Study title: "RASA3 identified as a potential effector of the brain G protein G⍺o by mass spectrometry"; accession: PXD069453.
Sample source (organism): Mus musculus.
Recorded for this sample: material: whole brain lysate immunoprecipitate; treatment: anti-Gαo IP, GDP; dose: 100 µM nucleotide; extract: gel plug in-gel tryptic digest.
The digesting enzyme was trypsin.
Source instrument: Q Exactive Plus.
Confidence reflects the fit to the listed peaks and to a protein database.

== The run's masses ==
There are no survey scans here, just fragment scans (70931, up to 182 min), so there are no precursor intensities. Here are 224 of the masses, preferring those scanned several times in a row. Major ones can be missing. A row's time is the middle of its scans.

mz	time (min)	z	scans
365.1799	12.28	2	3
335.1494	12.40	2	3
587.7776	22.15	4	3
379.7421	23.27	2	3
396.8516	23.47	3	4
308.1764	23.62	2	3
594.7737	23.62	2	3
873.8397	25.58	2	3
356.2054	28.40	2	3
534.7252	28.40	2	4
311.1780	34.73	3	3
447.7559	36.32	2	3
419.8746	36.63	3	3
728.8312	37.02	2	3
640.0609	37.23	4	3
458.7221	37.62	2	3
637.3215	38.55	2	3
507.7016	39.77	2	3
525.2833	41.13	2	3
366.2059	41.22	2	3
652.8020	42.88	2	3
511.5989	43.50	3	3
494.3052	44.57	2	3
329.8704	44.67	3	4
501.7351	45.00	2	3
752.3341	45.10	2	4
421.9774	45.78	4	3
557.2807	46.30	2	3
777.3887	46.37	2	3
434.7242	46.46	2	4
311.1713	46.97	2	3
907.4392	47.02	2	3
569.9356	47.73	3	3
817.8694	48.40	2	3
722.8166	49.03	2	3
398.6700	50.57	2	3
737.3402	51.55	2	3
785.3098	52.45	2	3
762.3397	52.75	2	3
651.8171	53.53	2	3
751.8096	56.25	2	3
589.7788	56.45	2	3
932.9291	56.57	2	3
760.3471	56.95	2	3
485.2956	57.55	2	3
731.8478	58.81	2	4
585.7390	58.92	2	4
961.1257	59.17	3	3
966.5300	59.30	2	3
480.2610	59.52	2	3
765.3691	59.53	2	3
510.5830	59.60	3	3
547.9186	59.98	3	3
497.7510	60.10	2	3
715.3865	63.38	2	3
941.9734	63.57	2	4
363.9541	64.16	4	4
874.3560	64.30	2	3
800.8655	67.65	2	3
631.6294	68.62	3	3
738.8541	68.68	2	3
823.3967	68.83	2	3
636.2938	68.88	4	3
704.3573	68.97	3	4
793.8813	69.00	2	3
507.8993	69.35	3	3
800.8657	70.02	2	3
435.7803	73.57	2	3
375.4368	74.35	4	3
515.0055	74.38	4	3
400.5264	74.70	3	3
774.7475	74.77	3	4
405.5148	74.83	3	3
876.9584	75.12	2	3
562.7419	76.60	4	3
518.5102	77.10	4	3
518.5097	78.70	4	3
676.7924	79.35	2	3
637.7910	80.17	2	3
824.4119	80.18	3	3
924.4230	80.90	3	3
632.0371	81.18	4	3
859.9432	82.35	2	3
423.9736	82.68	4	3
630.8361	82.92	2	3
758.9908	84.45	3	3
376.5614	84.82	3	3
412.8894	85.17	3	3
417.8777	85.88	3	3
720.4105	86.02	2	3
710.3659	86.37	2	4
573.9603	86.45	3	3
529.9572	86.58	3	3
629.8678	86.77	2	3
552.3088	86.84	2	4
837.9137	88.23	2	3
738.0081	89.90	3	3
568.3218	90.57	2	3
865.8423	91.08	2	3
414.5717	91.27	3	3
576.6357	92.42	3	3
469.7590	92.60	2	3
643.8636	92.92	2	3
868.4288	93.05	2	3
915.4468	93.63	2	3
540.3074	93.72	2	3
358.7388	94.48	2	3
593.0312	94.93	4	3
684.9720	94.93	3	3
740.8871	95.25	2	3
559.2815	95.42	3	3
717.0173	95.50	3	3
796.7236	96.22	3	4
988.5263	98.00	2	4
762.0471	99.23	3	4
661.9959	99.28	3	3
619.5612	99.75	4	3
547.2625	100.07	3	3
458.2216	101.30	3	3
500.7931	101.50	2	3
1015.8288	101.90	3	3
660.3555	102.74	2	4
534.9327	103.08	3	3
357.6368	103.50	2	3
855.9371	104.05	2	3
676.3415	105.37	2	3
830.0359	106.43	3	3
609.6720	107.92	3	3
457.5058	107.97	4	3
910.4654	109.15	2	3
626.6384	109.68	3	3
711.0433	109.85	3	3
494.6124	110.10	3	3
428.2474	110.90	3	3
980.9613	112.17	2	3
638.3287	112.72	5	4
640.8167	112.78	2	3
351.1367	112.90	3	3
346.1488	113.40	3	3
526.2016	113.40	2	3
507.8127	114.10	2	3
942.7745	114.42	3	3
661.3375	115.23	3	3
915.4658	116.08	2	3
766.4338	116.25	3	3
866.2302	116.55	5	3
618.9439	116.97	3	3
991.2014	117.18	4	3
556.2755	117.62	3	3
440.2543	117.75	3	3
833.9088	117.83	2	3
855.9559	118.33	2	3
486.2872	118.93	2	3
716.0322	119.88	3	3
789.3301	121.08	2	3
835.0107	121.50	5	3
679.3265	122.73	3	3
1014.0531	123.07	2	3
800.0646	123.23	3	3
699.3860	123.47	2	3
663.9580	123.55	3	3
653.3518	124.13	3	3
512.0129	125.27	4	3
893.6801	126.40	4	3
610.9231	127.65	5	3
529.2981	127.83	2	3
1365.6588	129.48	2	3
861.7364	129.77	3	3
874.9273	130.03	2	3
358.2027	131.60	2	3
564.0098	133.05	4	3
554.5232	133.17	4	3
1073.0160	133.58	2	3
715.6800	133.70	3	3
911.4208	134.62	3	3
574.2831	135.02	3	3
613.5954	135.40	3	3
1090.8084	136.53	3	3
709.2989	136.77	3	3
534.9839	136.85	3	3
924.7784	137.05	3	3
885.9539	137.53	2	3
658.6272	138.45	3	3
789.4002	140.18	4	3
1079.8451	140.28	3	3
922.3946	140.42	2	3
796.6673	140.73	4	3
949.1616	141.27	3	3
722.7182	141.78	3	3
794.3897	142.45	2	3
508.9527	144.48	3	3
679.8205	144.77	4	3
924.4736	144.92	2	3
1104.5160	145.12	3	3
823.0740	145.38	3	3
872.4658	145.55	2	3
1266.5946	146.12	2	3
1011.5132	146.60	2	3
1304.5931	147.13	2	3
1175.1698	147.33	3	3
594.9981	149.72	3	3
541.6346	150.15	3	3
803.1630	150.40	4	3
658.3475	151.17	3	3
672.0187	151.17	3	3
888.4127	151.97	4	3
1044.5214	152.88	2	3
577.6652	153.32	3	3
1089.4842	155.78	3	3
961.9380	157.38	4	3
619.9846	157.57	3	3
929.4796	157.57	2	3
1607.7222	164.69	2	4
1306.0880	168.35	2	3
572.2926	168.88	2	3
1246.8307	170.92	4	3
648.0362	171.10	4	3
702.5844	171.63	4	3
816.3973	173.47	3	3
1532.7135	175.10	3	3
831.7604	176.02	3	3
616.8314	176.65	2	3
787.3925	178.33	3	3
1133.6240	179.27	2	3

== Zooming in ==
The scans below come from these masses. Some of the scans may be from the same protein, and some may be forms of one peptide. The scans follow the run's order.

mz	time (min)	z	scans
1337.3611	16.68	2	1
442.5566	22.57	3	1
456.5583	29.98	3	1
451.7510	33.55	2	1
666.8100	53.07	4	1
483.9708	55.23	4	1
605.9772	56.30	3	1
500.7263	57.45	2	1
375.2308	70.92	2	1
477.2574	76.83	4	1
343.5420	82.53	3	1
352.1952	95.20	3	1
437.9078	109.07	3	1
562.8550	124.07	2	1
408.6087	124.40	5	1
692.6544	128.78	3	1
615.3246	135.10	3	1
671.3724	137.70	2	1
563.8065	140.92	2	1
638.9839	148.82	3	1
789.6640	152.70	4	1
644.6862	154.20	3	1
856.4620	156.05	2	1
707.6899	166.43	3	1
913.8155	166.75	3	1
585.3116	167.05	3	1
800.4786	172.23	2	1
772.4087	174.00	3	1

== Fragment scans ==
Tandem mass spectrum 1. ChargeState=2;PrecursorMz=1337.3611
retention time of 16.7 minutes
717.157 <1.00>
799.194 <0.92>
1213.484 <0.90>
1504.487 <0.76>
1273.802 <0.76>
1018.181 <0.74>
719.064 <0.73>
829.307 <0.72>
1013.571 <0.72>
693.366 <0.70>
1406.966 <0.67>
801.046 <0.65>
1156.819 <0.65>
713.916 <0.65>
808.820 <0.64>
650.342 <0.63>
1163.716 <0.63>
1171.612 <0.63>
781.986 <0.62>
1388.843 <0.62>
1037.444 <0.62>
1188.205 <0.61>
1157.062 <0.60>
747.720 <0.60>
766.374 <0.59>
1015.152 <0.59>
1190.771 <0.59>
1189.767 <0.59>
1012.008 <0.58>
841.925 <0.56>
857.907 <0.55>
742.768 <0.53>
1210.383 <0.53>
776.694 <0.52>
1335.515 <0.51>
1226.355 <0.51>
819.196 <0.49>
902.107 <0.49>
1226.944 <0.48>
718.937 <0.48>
Annotation: nothing assigned
Plausible peptides: not identified

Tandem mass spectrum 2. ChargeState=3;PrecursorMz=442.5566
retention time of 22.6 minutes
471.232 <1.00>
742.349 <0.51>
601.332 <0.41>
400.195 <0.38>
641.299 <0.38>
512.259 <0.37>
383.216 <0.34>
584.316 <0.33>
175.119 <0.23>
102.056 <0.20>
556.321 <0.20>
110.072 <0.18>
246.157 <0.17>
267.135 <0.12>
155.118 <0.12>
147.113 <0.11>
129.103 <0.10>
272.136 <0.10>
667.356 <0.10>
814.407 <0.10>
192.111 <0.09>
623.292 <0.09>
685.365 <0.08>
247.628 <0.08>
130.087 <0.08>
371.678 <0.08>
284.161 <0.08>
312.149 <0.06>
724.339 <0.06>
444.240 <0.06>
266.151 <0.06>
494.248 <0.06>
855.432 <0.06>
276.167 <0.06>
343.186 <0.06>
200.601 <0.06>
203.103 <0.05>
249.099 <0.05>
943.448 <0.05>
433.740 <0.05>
Annotation: {"175.119": "y1", "246.157": "y2", "383.216": "y3", "192.111": "y3++", "512.259": "y4", "641.299": "y5", "742.349": "y6", "371.678": "y6++", "855.432": "y7", "272.136": "b2", "400.195": "b3", "200.601": "b3++", "471.232": "b4", "584.316": "b5", "685.365": "b6", "343.186": "b6++", "814.407": "b7", "943.448": "b8", "494.248": "y4-H2O", "247.628": "y4-H2O++", "623.292": "y5-H2O", "312.149": "y5-H2O++", "724.339": "y6-H2O", "667.356": "b6-H2O", "556.321": "a5", "102.056": "Imm-E", "110.072": "Imm-H"}
Plausible peptides:
* RDQALTEEHAR (confident)
Protein: Alpha-actinin-1 (Actn1, Q7TPR4)

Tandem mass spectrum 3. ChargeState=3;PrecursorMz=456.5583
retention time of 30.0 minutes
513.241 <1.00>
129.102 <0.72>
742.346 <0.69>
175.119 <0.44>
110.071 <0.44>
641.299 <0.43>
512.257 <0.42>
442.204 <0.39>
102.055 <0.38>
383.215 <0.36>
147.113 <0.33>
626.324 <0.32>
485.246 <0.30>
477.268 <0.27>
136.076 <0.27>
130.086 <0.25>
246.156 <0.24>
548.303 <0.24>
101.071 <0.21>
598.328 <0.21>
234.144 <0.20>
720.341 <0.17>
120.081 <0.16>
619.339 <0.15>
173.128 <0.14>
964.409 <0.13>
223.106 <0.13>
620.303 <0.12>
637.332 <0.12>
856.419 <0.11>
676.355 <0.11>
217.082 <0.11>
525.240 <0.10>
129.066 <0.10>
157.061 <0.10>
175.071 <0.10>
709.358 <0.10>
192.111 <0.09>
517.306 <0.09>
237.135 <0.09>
Against scan 2, this peptide measures about 42.01 Da heavier. Shared peaks include that scan's y1, y2, y3, y3++, y4, y5 and y6. Moved by the same mass: that scan's b3 to 442.204, b4 to 513.241, b5 to 626.324, b7 to 856.419.
Annotation: {"175.119": "y1", "246.156": "y2", "383.215": "y3", "192.111": "y3++", "512.257": "y4", "641.299": "y5", "742.346": "y6", "442.204": "b3", "513.241": "b4", "626.324": "b5", "856.419": "b7", "709.358": "b6-H2O", "485.246": "a4", "598.328": "a5", "101.071": "Imm-Q", "102.055": "Imm-E", "110.071": "Imm-H"}
Plausible peptides:
* [Acetyl]-RDQALTEEHAR (leaning)
Protein: Alpha-actinin-1 (Actn1, Q7TPR4), if the peptide is right

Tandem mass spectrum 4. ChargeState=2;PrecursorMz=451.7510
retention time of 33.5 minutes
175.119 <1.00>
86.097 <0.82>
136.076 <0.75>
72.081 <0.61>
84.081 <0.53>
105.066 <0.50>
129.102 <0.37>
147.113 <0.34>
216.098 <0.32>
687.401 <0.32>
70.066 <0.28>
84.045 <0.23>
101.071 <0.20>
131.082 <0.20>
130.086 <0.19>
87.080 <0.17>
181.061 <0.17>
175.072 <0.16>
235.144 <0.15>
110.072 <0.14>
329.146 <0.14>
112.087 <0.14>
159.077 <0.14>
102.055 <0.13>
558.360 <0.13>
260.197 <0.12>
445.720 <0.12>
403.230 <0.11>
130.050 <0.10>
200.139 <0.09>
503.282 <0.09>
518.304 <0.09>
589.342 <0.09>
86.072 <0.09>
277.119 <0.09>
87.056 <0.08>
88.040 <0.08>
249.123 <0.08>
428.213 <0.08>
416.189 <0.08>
Annotation: {"147.113": "y1", "260.197": "y2", "558.360": "y5", "687.401": "y6", "216.098": "b2", "129.102": "y1-H2O", "130.086": "y1-NH3", "329.146": "QEA internal", "428.213": "EAQV internal", "72.081": "Imm-V", "84.045": "Imm-E-H2O", "84.081": "Imm-K-NH3", "86.097": "Imm-L/I", "101.071": "Imm-Q", "102.055": "Imm-E"}
Plausible peptides:
* SQEAQVLK (fairly confident)
Protein: Stathmin-2 (Stmn2, P55821)

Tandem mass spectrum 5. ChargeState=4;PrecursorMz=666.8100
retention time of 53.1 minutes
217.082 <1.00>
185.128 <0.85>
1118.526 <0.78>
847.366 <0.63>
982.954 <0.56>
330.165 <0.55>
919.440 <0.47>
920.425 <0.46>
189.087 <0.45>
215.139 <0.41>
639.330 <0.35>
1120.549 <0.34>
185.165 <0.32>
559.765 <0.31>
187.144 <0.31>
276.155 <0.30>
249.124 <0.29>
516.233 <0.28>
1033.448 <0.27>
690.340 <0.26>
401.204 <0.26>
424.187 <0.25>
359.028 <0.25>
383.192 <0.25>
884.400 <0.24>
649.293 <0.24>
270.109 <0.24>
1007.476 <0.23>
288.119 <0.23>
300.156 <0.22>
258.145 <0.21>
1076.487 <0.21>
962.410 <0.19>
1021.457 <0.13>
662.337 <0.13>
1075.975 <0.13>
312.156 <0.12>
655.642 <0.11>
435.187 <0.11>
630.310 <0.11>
Annotation: {"276.155": "y2", "662.337": "y5", "920.425": "y7", "1021.457": "y8", "1118.526": "y9", "559.765": "y9++", "982.954": "y16++", "655.642": "y16+++", "1075.975": "y18++", "185.128": "b2", "401.204": "b4", "258.145": "y2-H2O", "383.192": "b4-H2O", "270.109": "ASE-H2O internal", "288.119": "ASE internal", "300.156": "LAD internal", "312.156": "SEL-H2O internal", "330.165": "SEL internal", "516.233": "EEEK internal"}
Plausible peptides:
* LASELADPDRPHEDPTEEEKEEK (fairly confident)
Protein: Sodium-dependent phosphate transporter 2 (Slc20a2, Q80UP8)

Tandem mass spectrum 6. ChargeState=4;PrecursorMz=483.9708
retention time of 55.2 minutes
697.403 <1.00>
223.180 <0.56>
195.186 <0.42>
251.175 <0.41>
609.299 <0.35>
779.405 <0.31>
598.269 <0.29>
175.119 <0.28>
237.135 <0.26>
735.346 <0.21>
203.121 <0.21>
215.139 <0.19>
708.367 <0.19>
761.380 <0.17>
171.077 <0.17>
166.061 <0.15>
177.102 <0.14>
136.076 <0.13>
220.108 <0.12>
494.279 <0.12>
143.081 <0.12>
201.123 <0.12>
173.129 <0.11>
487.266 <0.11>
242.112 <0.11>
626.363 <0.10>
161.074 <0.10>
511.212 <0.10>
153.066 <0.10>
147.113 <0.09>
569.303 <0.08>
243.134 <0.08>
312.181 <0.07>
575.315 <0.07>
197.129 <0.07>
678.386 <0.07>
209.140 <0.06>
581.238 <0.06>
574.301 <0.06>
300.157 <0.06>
Annotation: {"147.113": "y1", "161.074": "a2"}
Plausible peptides:
* GMEISPMC[Carbamidomethyl]DKHNASVEK (tentative)
Protein: 3',5'-cyclic-AMP phosphodiesterase 4D (Pde4d, Q01063), if the peptide is right

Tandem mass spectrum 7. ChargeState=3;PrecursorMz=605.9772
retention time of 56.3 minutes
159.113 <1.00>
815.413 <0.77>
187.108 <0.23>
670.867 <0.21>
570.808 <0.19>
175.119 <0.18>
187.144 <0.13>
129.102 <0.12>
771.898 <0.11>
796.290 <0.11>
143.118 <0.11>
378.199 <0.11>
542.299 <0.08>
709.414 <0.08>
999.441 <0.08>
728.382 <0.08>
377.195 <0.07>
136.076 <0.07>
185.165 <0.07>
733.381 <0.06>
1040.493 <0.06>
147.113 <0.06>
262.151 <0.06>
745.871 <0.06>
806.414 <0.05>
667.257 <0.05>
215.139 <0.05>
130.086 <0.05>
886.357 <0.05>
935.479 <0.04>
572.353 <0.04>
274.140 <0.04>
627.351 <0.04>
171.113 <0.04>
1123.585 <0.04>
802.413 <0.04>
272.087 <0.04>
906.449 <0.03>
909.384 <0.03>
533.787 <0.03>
Annotation: {"175.119": "y1", "262.151": "y2", "733.381": "y7", "542.299": "y10++", "570.808": "y11++", "627.351": "y12++", "670.867": "y13++", "728.382": "y14++", "771.898": "y15++", "815.413": "y16++", "187.108": "b2", "274.140": "b3", "533.787": "y10-NH3++", "1123.585": "y11-NH3", "806.414": "y16-H2O++", "159.113": "a2", "143.118": "LG-CO internal", "171.113": "LG internal"}
Plausible peptides:
* SVSSDSLGPPRPVSTSSR (confident)
Protein: Calmodulin-regulated spectrin-associated protein 3 (Camsap3, Q80VC9)

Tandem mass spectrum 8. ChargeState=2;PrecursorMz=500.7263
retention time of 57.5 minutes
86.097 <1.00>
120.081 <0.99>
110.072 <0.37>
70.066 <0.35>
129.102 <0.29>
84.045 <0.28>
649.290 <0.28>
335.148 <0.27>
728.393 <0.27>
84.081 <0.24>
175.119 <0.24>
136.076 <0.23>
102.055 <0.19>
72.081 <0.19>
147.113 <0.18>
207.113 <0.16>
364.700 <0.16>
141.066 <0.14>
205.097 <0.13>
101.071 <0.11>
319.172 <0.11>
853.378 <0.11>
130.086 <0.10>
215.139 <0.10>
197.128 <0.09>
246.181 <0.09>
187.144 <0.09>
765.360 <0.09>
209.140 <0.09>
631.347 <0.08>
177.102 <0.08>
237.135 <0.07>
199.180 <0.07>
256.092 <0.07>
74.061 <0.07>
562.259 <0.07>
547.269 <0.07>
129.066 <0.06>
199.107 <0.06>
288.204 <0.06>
Annotation: {"175.119": "y1", "319.172": "y3", "562.259": "y5", "649.290": "y6", "853.378": "y8", "205.097": "b2", "177.102": "a2", "84.045": "Imm-Q-NH3", "101.071": "Imm-Q", "120.081": "Imm-F"}
Plausible peptides:
* FGFSQDSGR (confident)
Protein: Leucine zipper putative tumor suppressor 1 (Lzts1, P60853)

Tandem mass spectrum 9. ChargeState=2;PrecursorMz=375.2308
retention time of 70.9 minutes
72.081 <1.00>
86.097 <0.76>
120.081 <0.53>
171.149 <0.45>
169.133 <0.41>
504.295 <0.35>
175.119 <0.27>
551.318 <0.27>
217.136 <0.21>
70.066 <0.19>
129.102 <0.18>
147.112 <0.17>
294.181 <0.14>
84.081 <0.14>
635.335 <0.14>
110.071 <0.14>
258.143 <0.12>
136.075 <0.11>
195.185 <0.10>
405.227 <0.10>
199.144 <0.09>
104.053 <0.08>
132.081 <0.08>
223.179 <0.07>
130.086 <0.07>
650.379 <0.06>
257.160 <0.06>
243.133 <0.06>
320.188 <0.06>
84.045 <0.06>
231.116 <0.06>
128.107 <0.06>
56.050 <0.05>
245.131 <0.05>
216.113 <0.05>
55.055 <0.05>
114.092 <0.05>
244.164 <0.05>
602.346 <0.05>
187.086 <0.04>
Annotation: {"147.112": "y1", "294.181": "y2", "551.318": "y5", "199.144": "b2", "129.102": "y1-H2O", "130.086": "y1-NH3", "171.149": "a2", "258.143": "SGL internal", "72.081": "Imm-V", "84.081": "Imm-K-NH3", "86.097": "Imm-L/I", "120.081": "Imm-F"}
Plausible peptides:
* VVSGLFK (fairly confident)
Protein: Sacsin (Sacs, Q9JLC8)

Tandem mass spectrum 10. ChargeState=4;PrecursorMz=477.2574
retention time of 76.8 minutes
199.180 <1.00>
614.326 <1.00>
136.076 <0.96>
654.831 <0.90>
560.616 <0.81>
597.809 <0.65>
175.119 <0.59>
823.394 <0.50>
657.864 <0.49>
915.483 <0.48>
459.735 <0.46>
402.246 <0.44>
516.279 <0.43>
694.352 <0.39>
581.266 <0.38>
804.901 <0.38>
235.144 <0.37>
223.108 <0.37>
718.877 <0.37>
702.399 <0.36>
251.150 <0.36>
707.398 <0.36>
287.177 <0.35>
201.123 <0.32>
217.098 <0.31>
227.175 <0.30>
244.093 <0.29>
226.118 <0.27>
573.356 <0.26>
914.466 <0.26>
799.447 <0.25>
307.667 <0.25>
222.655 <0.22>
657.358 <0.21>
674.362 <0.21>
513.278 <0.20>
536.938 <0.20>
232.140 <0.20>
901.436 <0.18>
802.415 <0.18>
Annotation: {"175.119": "y1", "222.655": "y3++", "287.177": "y4++", "459.735": "y7++", "516.279": "y8++", "597.809": "y9++", "654.831": "y10++", "718.877": "y11++", "804.901": "y13++", "536.938": "y13+++", "560.616": "y14+++", "227.175": "b2", "901.436": "y7-NH3", "199.180": "a2", "244.093": "AGD internal", "136.076": "Imm-Y"}
Plausible peptides:
* ILAGDKNYITEDELRR (confident)
Protein: Alpha-actinin-1 (Actn1, Q7TPR4)

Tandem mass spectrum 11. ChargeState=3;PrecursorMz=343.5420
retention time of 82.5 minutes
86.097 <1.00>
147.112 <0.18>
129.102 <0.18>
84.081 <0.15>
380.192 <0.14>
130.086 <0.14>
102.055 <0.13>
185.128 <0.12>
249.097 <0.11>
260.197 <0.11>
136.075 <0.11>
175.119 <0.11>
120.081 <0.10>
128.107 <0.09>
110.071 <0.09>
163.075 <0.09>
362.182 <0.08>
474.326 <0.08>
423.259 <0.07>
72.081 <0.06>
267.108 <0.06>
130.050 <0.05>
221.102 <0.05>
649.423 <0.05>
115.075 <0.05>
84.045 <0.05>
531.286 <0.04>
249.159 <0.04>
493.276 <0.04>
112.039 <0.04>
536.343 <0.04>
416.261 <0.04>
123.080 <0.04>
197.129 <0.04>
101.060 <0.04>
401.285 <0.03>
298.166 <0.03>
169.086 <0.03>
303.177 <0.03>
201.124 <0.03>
Annotation: {"147.112": "y1", "260.197": "y2", "423.259": "y3", "536.343": "y4", "649.423": "y5", "380.192": "b3", "493.276": "b4", "129.102": "y1-H2O", "130.086": "y1-NH3", "362.182": "b3-H2O", "249.097": "EH-H2O internal", "267.108": "EH internal", "84.045": "Imm-E-H2O", "84.081": "Imm-K-NH3", "86.097": "Imm-L/I", "102.055": "Imm-E", "110.071": "Imm-H", "136.075": "Imm-Y"}
Plausible peptides:
* LEHLIYLK (confident)
Protein: Sacsin (Sacs, Q9JLC8)

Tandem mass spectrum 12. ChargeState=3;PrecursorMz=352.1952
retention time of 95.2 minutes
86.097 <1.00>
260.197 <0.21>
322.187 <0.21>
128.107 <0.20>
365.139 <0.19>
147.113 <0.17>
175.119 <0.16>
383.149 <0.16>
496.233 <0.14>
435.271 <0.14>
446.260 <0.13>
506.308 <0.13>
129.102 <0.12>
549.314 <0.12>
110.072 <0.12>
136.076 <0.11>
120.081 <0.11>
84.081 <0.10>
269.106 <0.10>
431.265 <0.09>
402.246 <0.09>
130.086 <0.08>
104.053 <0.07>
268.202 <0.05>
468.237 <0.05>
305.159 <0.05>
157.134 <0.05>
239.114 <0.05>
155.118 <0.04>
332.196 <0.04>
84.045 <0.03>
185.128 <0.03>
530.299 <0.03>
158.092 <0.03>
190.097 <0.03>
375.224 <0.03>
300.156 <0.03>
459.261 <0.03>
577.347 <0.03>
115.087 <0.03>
Annotation: {"147.113": "y1", "260.197": "y2", "375.224": "y3", "446.260": "y4", "459.261": "y8++", "269.106": "b2", "383.149": "b3", "496.233": "b4", "305.159": "b5++", "129.102": "y1-H2O", "130.086": "y1-NH3", "365.139": "b3-H2O", "468.237": "a4", "157.134": "LA-CO internal", "185.128": "LA internal", "300.156": "LAD internal", "84.081": "Imm-K-NH3", "86.097": "Imm-L/I", "104.053": "Imm-M", "110.072": "Imm-H"}
Plausible peptides:
* HMNLLADLK (confident)
Protein: 3',5'-cyclic-AMP phosphodiesterase 4D (Pde4d, Q01063)

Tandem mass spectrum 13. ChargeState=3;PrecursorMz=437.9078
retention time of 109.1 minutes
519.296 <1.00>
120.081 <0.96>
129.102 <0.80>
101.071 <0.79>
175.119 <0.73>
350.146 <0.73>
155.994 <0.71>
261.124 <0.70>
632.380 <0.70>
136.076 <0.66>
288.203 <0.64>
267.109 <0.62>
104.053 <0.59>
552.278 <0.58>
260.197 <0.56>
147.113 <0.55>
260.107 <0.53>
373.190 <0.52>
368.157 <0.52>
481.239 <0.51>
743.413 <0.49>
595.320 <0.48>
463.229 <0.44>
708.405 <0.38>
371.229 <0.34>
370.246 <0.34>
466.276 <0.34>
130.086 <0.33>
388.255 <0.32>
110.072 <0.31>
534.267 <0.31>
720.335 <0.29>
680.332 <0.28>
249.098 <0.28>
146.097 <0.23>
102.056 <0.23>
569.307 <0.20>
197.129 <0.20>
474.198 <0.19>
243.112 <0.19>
Annotation: {"147.113": "y1", "260.197": "y2", "388.255": "y3", "519.296": "y4", "632.380": "y5", "267.109": "b2", "368.157": "b3", "481.239": "b4", "552.278": "b5", "680.332": "b6", "129.102": "y1-H2O", "130.086": "y1-NH3", "370.246": "y3-H2O", "371.229": "y3-NH3", "743.413": "y6-NH3", "249.098": "b2-H2O", "350.146": "b3-H2O", "463.229": "b4-H2O", "534.267": "b5-H2O", "102.056": "a1", "260.107": "MQ internal", "373.190": "QLM internal", "101.071": "Imm-Q", "104.053": "Imm-M", "110.072": "Imm-H"}
Plausible peptides:
* EHTLAQLMQLK (confident)
Protein: Pleckstrin homology domain containing, family A member 5 (Plekha5, E9Q6H8)

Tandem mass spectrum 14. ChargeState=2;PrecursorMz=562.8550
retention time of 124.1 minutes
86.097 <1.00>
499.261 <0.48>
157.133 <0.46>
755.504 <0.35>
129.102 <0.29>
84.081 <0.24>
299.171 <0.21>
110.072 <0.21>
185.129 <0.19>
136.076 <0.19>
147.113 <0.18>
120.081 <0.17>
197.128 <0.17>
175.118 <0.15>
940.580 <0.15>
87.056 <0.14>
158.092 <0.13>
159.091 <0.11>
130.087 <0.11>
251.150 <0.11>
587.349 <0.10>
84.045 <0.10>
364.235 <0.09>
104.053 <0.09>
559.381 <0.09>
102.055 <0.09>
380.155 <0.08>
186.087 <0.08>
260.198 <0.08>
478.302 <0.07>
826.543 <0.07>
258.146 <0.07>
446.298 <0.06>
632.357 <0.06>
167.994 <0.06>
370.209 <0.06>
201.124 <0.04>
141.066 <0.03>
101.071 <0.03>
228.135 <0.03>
Annotation: {"147.113": "y1", "260.198": "y2", "446.298": "y4", "559.381": "y5", "755.504": "y7", "826.543": "y8", "940.580": "y9", "185.129": "b2", "299.171": "b3", "370.209": "b4", "129.102": "y1-H2O", "130.087": "y1-NH3", "157.133": "a2", "158.092": "NA-CO internal", "186.087": "NA internal", "197.128": "PV internal", "201.124": "LS internal", "228.135": "LN internal", "84.081": "Imm-K-NH3", "86.097": "Imm-L/I", "87.056": "Imm-N"}
Plausible peptides:
* ALNAPVLSVLK (confident)
Protein: Sacsin (Sacs, Q9JLC8)

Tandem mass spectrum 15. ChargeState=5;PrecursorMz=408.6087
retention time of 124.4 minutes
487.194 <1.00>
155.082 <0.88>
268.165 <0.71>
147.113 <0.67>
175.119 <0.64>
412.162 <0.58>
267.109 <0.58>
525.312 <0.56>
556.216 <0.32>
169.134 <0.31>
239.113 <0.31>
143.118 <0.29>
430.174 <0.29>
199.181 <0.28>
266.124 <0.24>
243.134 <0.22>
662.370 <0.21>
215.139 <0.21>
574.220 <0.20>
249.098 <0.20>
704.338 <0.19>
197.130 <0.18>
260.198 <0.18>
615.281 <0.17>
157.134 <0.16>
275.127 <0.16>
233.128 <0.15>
Annotation: {"147.113": "y1", "260.198": "y2", "525.312": "y4", "662.370": "y5", "267.109": "b2", "430.174": "b3", "487.194": "b4", "574.220": "b5", "249.098": "b2-H2O", "412.162": "b3-H2O", "556.216": "b5-H2O", "239.113": "a2", "155.082": "PG internal", "215.139": "LE-CO internal", "243.134": "LE internal", "266.124": "HQ internal", "268.165": "PGI internal", "275.127": "HH internal"}
Plausible peptides:
* HEYGSPGILEFFHHQLK (confident)
Protein: Cytoplasmic FMR1-interacting protein 2 (Cyfip2, Q5SQX6) (or a close relative)

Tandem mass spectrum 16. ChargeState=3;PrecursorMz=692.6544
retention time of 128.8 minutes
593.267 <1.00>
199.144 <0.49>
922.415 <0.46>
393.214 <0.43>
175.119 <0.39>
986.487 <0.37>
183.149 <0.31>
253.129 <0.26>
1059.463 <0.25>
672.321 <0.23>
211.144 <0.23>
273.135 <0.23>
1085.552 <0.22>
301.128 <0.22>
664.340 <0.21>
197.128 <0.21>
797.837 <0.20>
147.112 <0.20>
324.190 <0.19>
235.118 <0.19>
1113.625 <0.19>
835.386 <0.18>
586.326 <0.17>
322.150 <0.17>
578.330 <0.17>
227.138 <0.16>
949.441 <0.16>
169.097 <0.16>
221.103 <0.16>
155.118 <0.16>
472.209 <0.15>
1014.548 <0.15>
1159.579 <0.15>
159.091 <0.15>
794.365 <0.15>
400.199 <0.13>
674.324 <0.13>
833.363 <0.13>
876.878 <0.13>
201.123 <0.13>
Annotation: {"175.119": "y1", "472.209": "y3", "672.321": "y5", "835.386": "y6", "922.415": "y7", "797.837": "y12++", "833.363": "y13++", "876.878": "y14++", "324.190": "b3", "393.214": "b4-H2O", "197.128": "a2"}
Plausible peptides:
* [Gln->pyro-Glu]-QIVSALDFC[Carbamidomethyl]HSYSIC[Carbamidomethyl]HR (confident)
Protein: Serine/threonine-protein kinase BRSK1 (Brsk1, Q5RJI5)

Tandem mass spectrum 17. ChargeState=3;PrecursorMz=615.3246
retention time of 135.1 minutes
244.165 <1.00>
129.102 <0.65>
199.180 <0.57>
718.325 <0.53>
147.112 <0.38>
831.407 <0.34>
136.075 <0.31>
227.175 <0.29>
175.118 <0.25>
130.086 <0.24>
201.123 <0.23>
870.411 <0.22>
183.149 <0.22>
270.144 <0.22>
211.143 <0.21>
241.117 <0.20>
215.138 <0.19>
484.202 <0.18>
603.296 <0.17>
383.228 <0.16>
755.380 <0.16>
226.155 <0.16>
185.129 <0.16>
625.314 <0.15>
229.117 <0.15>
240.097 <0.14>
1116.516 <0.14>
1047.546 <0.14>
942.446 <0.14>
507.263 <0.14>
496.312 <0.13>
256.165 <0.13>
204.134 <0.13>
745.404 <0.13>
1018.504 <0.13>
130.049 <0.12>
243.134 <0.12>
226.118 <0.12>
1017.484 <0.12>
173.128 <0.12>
Annotation: {"147.112": "y1", "244.165": "y2", "603.296": "y5", "718.325": "y6", "831.407": "y7", "227.175": "b2", "129.102": "y1-H2O", "130.086": "y1-NH3", "226.155": "y2-H2O", "229.117": "y4-NH3++", "942.446": "y8-NH3", "383.228": "b4-H2O", "496.312": "b5-H2O", "199.180": "a2", "173.128": "LS-CO internal", "201.123": "LS internal", "215.138": "LE-CO internal", "243.134": "LE internal"}
Plausible peptides:
* LLSSILEEQLDEETPK (fairly confident)
Protein: Sacsin (Sacs, Q9JLC8)

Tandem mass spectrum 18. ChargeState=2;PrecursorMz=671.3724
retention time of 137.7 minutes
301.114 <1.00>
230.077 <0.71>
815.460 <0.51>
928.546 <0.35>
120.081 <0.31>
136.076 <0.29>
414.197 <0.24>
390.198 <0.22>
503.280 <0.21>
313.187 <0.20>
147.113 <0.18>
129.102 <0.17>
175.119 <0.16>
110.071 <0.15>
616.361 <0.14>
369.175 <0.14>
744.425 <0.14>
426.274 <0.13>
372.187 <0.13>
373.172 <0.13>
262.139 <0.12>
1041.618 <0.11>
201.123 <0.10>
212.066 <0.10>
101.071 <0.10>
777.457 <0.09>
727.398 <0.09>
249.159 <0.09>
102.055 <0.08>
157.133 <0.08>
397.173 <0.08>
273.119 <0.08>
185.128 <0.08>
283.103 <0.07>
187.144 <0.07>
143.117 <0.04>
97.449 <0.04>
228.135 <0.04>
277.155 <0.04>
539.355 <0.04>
Annotation: {"147.113": "y1", "262.139": "y2", "390.198": "y3", "503.280": "y4", "616.361": "y5", "744.425": "y6", "815.460": "y7", "928.546": "y8", "230.077": "b2", "301.114": "b3", "414.197": "b4", "129.102": "y1-H2O", "372.187": "y3-H2O", "373.172": "y3-NH3", "727.398": "y6-NH3", "212.066": "b2-H2O", "283.103": "b3-H2O", "397.173": "b4-NH3", "273.119": "a3", "157.133": "AL-CO internal", "185.128": "AL internal", "313.187": "LAQ internal", "426.274": "LLAQ internal", "101.071": "Imm-Q"}
Plausible peptides:
* DNALLAQLIQDK (confident)
Protein: Syntaxin-binding protein 1 (Stxbp1, O08599)

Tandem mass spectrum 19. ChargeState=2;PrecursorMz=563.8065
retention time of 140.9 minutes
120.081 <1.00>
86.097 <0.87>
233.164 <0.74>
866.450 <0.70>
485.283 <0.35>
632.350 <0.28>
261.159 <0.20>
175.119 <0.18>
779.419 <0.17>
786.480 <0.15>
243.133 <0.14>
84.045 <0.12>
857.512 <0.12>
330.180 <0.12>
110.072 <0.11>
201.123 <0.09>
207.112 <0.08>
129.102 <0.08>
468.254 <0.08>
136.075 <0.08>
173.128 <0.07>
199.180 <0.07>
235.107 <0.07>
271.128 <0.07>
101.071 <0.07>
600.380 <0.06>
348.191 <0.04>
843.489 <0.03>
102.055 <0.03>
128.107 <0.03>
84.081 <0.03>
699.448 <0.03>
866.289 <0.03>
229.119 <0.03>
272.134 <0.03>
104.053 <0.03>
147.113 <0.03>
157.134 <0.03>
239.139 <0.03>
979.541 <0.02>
Annotation: {"175.119": "y1", "485.283": "y4", "632.350": "y5", "779.419": "y6", "866.450": "y7", "979.541": "y8", "261.159": "b2", "348.191": "b3", "272.134": "y2-NH3", "468.254": "y4-NH3", "330.180": "b3-H2O", "233.164": "a2", "173.128": "LS-CO internal", "201.123": "LS internal", "207.112": "SF-CO internal", "235.107": "SF internal", "86.097": "Imm-L/I", "120.081": "Imm-F"}
Plausible peptides:
* FLSFFPVNR (confident)
Protein: Sacsin (Sacs, Q9JLC8)

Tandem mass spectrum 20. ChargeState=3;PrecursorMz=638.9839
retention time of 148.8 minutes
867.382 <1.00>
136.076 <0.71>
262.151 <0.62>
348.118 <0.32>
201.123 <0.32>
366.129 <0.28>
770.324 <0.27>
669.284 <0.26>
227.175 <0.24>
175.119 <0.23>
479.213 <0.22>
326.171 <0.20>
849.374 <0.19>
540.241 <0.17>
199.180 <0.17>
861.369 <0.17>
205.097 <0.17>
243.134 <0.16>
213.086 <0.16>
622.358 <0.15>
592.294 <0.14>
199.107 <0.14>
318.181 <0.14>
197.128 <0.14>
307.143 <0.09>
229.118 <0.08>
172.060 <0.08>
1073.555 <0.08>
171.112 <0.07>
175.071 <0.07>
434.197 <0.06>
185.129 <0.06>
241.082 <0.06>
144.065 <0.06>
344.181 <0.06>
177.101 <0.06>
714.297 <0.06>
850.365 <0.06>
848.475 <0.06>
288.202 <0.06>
Annotation: {"175.119": "y1", "262.151": "y2", "540.241": "y4", "669.284": "y5", "770.324": "y6", "867.382": "y7", "434.197": "y7++", "366.129": "b3", "479.213": "b4", "592.294": "b5", "849.374": "y7-H2O", "348.118": "b3-H2O", "175.071": "a2", "171.112": "PT-CO internal", "199.107": "PT internal", "199.180": "LI-CO internal", "227.175": "LI internal", "243.134": "LE internal", "326.171": "LET-H2O internal", "344.181": "LET internal", "136.076": "Imm-Y"}
Plausible peptides:
* DSYLILETLPTEYDSR (confident)
Protein: 26S proteasome regulatory subunit 6A (Psmc3, O88685)

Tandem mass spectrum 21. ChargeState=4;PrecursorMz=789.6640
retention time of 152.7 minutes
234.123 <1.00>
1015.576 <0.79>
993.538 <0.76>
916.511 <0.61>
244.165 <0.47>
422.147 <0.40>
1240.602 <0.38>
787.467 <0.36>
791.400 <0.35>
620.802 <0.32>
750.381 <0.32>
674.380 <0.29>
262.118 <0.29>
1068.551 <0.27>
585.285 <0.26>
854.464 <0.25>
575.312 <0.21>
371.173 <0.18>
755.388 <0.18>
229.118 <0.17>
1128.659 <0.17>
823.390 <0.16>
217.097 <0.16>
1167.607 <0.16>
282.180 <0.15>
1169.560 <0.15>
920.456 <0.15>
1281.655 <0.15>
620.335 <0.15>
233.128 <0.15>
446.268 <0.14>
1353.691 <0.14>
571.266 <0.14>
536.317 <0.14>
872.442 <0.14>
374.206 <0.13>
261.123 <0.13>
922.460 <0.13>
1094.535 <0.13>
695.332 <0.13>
Annotation: {"244.165": "y2", "620.335": "y5", "993.538": "y8", "262.118": "b2", "422.147": "b3", "234.123": "a2", "282.180": "PLA internal", "371.173": "C[Carbamidomethyl]PL internal", "374.206": "PYL internal", "750.381": "PYLYNV internal"}
Plausible peptides:
* NFC[Carbamidomethyl]PLAQAVIKPTHDLDLQPYLYNVPK via the M+1 peak (tentative)
Protein: Sacsin (Sacs, Q9JLC8), if the peptide is right

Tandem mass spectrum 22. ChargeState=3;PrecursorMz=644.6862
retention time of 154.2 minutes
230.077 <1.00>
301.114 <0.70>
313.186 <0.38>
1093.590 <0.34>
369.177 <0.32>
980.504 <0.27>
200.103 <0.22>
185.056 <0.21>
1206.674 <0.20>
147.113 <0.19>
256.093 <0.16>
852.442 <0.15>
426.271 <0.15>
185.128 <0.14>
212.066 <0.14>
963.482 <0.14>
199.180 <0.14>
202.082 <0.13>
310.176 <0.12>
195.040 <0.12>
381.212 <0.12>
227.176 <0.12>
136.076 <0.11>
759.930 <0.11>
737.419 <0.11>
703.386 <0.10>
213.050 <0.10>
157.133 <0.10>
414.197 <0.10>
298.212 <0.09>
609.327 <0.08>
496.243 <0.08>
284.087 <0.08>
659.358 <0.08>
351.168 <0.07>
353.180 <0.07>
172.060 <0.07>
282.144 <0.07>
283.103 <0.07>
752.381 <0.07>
Relative to scan 18, this peptide measures about 590.31 Da heavier. Recurring here: scan 18's b2, b3, b4 and y1. Moved by the same mass: that scan's y2 to 852.442 (y7 here), y3 to 980.504 (y8 here), y4 to 1093.590 (y9 here), y5 to 1206.674 (y10 here).
Annotation: {"147.113": "y1", "310.176": "y2", "381.212": "y3", "496.243": "y4", "609.327": "y5", "737.419": "y6", "852.442": "y7", "980.504": "y8", "1093.590": "y9", "1206.674": "y10", "703.386": "y12++", "759.930": "y13++", "230.077": "b2", "301.114": "b3", "414.197": "b4", "963.482": "y8-NH3", "659.358": "y11-NH3++", "212.066": "b2-H2O", "213.050": "b2-NH3", "283.103": "b3-H2O", "284.087": "b3-NH3", "202.082": "a2", "157.133": "AL-CO internal", "185.128": "AL internal", "199.180": "LL-CO internal", "200.103": "AQ internal", "227.176": "LL internal", "298.212": "ALL internal", "313.186": "LAQ internal", "426.271": "LLAQ internal", "136.076": "Imm-Y"}
Plausible peptides:
* DNALLAQLIQDKLDAYK (confident)
Protein: Syntaxin-binding protein 1 (Stxbp1, O08599)

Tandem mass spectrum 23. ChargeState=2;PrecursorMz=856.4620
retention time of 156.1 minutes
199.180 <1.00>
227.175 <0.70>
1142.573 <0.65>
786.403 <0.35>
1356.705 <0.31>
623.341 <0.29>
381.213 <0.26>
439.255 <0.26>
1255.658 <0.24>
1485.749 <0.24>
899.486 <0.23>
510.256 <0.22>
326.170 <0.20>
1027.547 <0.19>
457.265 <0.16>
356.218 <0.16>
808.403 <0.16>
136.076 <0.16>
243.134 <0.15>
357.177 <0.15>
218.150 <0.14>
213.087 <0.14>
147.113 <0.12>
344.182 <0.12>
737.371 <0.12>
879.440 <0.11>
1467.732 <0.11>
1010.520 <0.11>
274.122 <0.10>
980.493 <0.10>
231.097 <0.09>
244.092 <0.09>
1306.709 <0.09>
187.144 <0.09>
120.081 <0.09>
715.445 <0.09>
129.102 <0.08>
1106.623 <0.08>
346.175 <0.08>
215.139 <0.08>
Annotation: {"147.113": "y1", "218.150": "y2", "381.213": "y3", "510.256": "y4", "623.341": "y5", "786.403": "y6", "899.486": "y7", "1027.547": "y8", "1142.573": "y9", "1255.658": "y10", "1356.705": "y11", "1485.749": "y12", "227.175": "b2", "356.218": "b3", "457.265": "b4", "129.102": "y1-H2O", "1010.520": "y8-NH3", "1467.732": "y12-H2O", "439.255": "b4-H2O", "199.180": "a2", "187.144": "TI-CO internal", "213.087": "ET-H2O internal", "215.139": "TI internal", "231.097": "ET internal", "243.134": "LE internal", "244.092": "DQ internal", "326.170": "LET-H2O internal", "344.182": "LET internal", "357.177": "IDQ internal", "136.076": "Imm-Y"}
Plausible peptides:
* LLETIDQLYLEYAK (confident)
Protein: Alpha-actinin-1 (Actn1, Q7TPR4)
Probable co-eluting peptide: LC[Carbamidomethyl]YVALDFEQEM[Oxidation]ATAASSSSLEK, 3+, precursor 856.06. Ions: b2 274.122, y7 737.371, y8 808.403, y9 879.440, y10 980.493

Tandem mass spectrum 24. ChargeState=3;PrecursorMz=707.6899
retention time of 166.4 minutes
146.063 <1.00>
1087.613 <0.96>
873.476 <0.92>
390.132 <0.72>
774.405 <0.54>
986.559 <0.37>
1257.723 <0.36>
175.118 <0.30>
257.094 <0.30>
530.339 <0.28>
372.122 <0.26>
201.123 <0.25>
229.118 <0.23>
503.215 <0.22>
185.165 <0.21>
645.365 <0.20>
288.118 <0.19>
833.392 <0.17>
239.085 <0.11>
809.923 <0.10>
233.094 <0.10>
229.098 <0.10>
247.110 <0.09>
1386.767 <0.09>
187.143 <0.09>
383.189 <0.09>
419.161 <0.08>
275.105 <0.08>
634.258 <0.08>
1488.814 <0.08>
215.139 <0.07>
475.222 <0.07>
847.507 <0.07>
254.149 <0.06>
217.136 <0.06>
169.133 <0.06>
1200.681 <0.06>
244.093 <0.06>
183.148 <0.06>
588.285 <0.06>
Annotation: {"175.118": "y1", "530.339": "y4", "645.365": "y5", "774.405": "y6", "873.476": "y7", "986.559": "y8", "1087.613": "y9", "1200.681": "y10", "1257.723": "y11", "1386.767": "y12", "809.923": "y14++", "275.105": "b2", "390.132": "b3", "503.215": "b4", "634.258": "b5", "257.094": "b2-H2O", "372.122": "b3-H2O", "146.063": "a1", "247.110": "a2", "475.222": "a4", "187.143": "IT-CO internal", "201.123": "DI-CO internal", "215.139": "IT internal", "229.118": "DI internal", "233.094": "MT internal", "288.118": "TEG internal", "419.161": "MTEG internal"}
Plausible peptides:
* [Acetyl]-MTDIMTEGITIVEDINKR (fairly confident)
Protein: Syntaxin-binding protein 1 (Stxbp1, O08599)

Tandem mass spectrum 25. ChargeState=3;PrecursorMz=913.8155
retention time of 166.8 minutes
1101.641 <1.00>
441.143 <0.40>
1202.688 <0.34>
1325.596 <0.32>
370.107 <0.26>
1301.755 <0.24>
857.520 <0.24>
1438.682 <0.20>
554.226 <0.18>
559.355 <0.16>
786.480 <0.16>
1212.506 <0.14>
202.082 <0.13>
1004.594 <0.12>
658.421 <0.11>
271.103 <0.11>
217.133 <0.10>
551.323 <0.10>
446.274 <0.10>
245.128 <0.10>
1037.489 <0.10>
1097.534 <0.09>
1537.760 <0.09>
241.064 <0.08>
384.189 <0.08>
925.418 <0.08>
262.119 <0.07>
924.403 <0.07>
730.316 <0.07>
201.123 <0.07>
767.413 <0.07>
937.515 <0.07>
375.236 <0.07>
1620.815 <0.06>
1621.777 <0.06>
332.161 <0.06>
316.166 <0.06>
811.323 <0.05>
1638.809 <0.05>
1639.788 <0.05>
Annotation: {"375.236": "y3", "446.274": "y4", "559.355": "y5", "658.421": "y6", "786.480": "y7", "857.520": "y8", "1004.594": "y9", "1101.641": "y10", "551.323": "y10++", "1202.688": "y11", "1301.755": "y12", "202.082": "b2", "1212.506": "b12", "1325.596": "b13", "1438.682": "b14", "1537.760": "b15", "1638.809": "b16", "271.103": "b3-H2O", "384.189": "b4-H2O", "1621.777": "b16-NH3", "201.123": "SI internal", "217.133": "PF-CO internal", "245.128": "PF internal", "316.166": "PFA internal"}
Plausible peptides:
* NSSIASDIHGDDLIVTPFAQVLASLR (confident)
Protein: 3',5'-cyclic-AMP phosphodiesterase 4D (Pde4d, Q01063)

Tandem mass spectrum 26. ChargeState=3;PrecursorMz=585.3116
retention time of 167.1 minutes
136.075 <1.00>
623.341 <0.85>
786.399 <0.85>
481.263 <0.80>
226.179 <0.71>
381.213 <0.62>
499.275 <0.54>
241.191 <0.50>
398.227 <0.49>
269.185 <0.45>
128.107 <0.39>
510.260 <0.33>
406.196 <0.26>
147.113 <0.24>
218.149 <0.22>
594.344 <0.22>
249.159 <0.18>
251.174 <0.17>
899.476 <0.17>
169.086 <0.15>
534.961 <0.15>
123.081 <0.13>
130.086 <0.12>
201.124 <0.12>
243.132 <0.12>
Relative to scan 23, this peptide measures about 42.00 Da heavier. Shared peaks include that scan's y1, y2, y3, y4, y5, y6 and y7. Moved by the same mass: that scan's b2 to 269.185, b3 to 398.227, b4 to 499.275.
Annotation: {"147.113": "y1", "218.149": "y2", "381.213": "y3", "510.260": "y4", "623.341": "y5", "786.399": "y6", "899.476": "y7", "269.185": "b2", "398.227": "b3", "499.275": "b4", "130.086": "y1-NH3", "201.124": "y2-NH3", "251.174": "b2-H2O", "481.263": "b4-H2O", "594.344": "b5-H2O", "128.107": "a1", "241.191": "a2", "243.132": "LE internal", "406.196": "YLE internal", "136.075": "Imm-Y"}
Plausible peptides:
* [Acetyl]-LLETIDQLYLEYAK (fairly confident)
Protein: Alpha-actinin-1 (Actn1, Q7TPR4)

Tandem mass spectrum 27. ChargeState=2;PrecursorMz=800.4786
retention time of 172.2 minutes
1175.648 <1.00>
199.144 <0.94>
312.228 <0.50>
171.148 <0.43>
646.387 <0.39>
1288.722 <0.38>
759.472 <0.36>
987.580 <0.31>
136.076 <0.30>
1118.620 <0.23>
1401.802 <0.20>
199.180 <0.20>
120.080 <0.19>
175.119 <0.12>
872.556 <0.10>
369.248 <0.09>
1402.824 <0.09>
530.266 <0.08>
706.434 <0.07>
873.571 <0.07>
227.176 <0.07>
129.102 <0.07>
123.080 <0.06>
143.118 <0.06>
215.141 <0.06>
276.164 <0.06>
Annotation: {"175.119": "y1", "276.164": "y2", "646.387": "y6", "759.472": "y7", "872.556": "y8", "987.580": "y9", "1118.620": "y10", "1175.648": "y11", "1288.722": "y12", "1401.802": "y13", "199.144": "b2", "312.228": "b3", "171.148": "a2", "199.180": "LL-CO internal", "227.176": "LL internal"}
Plausible peptides:
* VVLLGMDILSALVTR (confident)
Protein: CLIP-associating protein 1 (Clasp1, Q80TV8)

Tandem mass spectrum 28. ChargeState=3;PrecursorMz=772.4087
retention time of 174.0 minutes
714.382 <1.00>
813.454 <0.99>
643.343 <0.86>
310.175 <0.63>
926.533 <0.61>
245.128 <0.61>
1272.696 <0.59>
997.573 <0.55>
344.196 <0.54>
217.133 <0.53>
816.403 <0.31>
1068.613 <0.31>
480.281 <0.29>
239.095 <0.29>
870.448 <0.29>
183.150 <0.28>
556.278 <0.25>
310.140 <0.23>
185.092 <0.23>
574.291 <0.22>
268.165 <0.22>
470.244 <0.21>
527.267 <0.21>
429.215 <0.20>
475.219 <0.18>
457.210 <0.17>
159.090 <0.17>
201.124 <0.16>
Annotation: {"310.175": "y2", "480.281": "y4", "643.343": "y5", "714.382": "y6", "813.454": "y7", "926.533": "y8", "997.573": "y9", "1068.613": "y10", "1272.696": "y12", "475.219": "b4", "574.291": "b5", "310.140": "b3-H2O", "457.210": "b4-H2O", "556.278": "b5-H2O", "217.133": "PF-CO internal", "245.128": "PF internal", "268.165": "PIG internal", "344.196": "PFV internal", "470.244": "PIGMA internal", "527.267": "PIGMAG internal"}
Plausible peptides:
* ETPFVPIGMAGFAAIVAYGLYK (confident)
Protein: HIG1 domain family member 1A, mitochondrial (Higd1a, Q9JLR9)

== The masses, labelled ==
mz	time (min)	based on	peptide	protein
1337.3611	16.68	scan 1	unassigned	-
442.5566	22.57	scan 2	RDQALTEEHAR	Actn1
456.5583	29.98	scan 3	[Acetyl]-RDQALTEEHAR (uncertain)	Actn1, if the peptide is right
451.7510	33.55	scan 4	SQEAQVLK	Stmn2
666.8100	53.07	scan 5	LASELADPDRPHEDPTEEEKEEK	Slc20a2
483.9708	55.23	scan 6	GMEISPMC[Carbamidomethyl]DKHNASVEK (uncertain)	Pde4d, if the peptide is right
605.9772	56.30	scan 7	SVSSDSLGPPRPVSTSSR	Camsap3
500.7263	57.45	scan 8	FGFSQDSGR	Lzts1
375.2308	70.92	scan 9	VVSGLFK	Sacs
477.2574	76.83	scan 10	ILAGDKNYITEDELRR	Actn1
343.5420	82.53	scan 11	LEHLIYLK	Sacs
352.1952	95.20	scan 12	HMNLLADLK	Pde4d
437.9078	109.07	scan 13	EHTLAQLMQLK	Plekha5
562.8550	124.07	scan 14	ALNAPVLSVLK	Sacs
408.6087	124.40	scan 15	HEYGSPGILEFFHHQLK	Cyfip2 (or a close relative)
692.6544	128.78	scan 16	[Gln->pyro-Glu]-QIVSALDFC[Carbamidomethyl]HSYSIC[Carbamidomethyl]HR	Brsk1
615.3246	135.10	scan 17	LLSSILEEQLDEETPK	Sacs
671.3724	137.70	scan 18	DNALLAQLIQDK	Stxbp1
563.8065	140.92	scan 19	FLSFFPVNR	Sacs
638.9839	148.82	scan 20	DSYLILETLPTEYDSR	Psmc3
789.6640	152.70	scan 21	NFC[Carbamidomethyl]PLAQAVIKPTHDLDLQPYLYNVPK via the M+1 peak (uncertain)	Sacs, if the peptide is right
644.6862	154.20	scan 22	DNALLAQLIQDKLDAYK	Stxbp1
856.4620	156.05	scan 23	LLETIDQLYLEYAK	Actn1
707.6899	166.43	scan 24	[Acetyl]-MTDIMTEGITIVEDINKR	Stxbp1
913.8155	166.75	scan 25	NSSIASDIHGDDLIVTPFAQVLASLR	Pde4d
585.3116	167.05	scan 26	[Acetyl]-LLETIDQLYLEYAK	Actn1
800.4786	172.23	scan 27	VVLLGMDILSALVTR	Clasp1
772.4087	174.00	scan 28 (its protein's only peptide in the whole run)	ETPFVPIGMAGFAAIVAYGLYK	Higd1a (rests on one peptide)

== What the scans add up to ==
- Scans 2, 10, 23 and 26: 3 peptides of Alpha-actinin-1 (Actn1, Q7TPR4). These scans cover residues 503-516, 614-624 and 835-850 of its 892 residues. Scan 3 may belong here too.
- Scans 9, 11, 14, 17 and 19: 5 peptides of Sacsin (Sacs, Q9JLC8). These scans cover residues 1725-1735, 2961-2969, 3496-3503, 3882-3888 and 3975-3990 of its 4582 residues. Scan 21 may belong here too.
- Scans 12 and 25: 2 peptides of 3',5'-cyclic-AMP phosphodiesterase 4D (Pde4d, Q01063). These scans cover residues 148-173 and 517-525 of its 747 residues. Scan 6 may belong here too.
- Scans 18, 22 and 24: 3 peptides of Syntaxin-binding protein 1 (Stxbp1, O08599). These scans cover residues 47-64 and 197-213 of its 594 residues.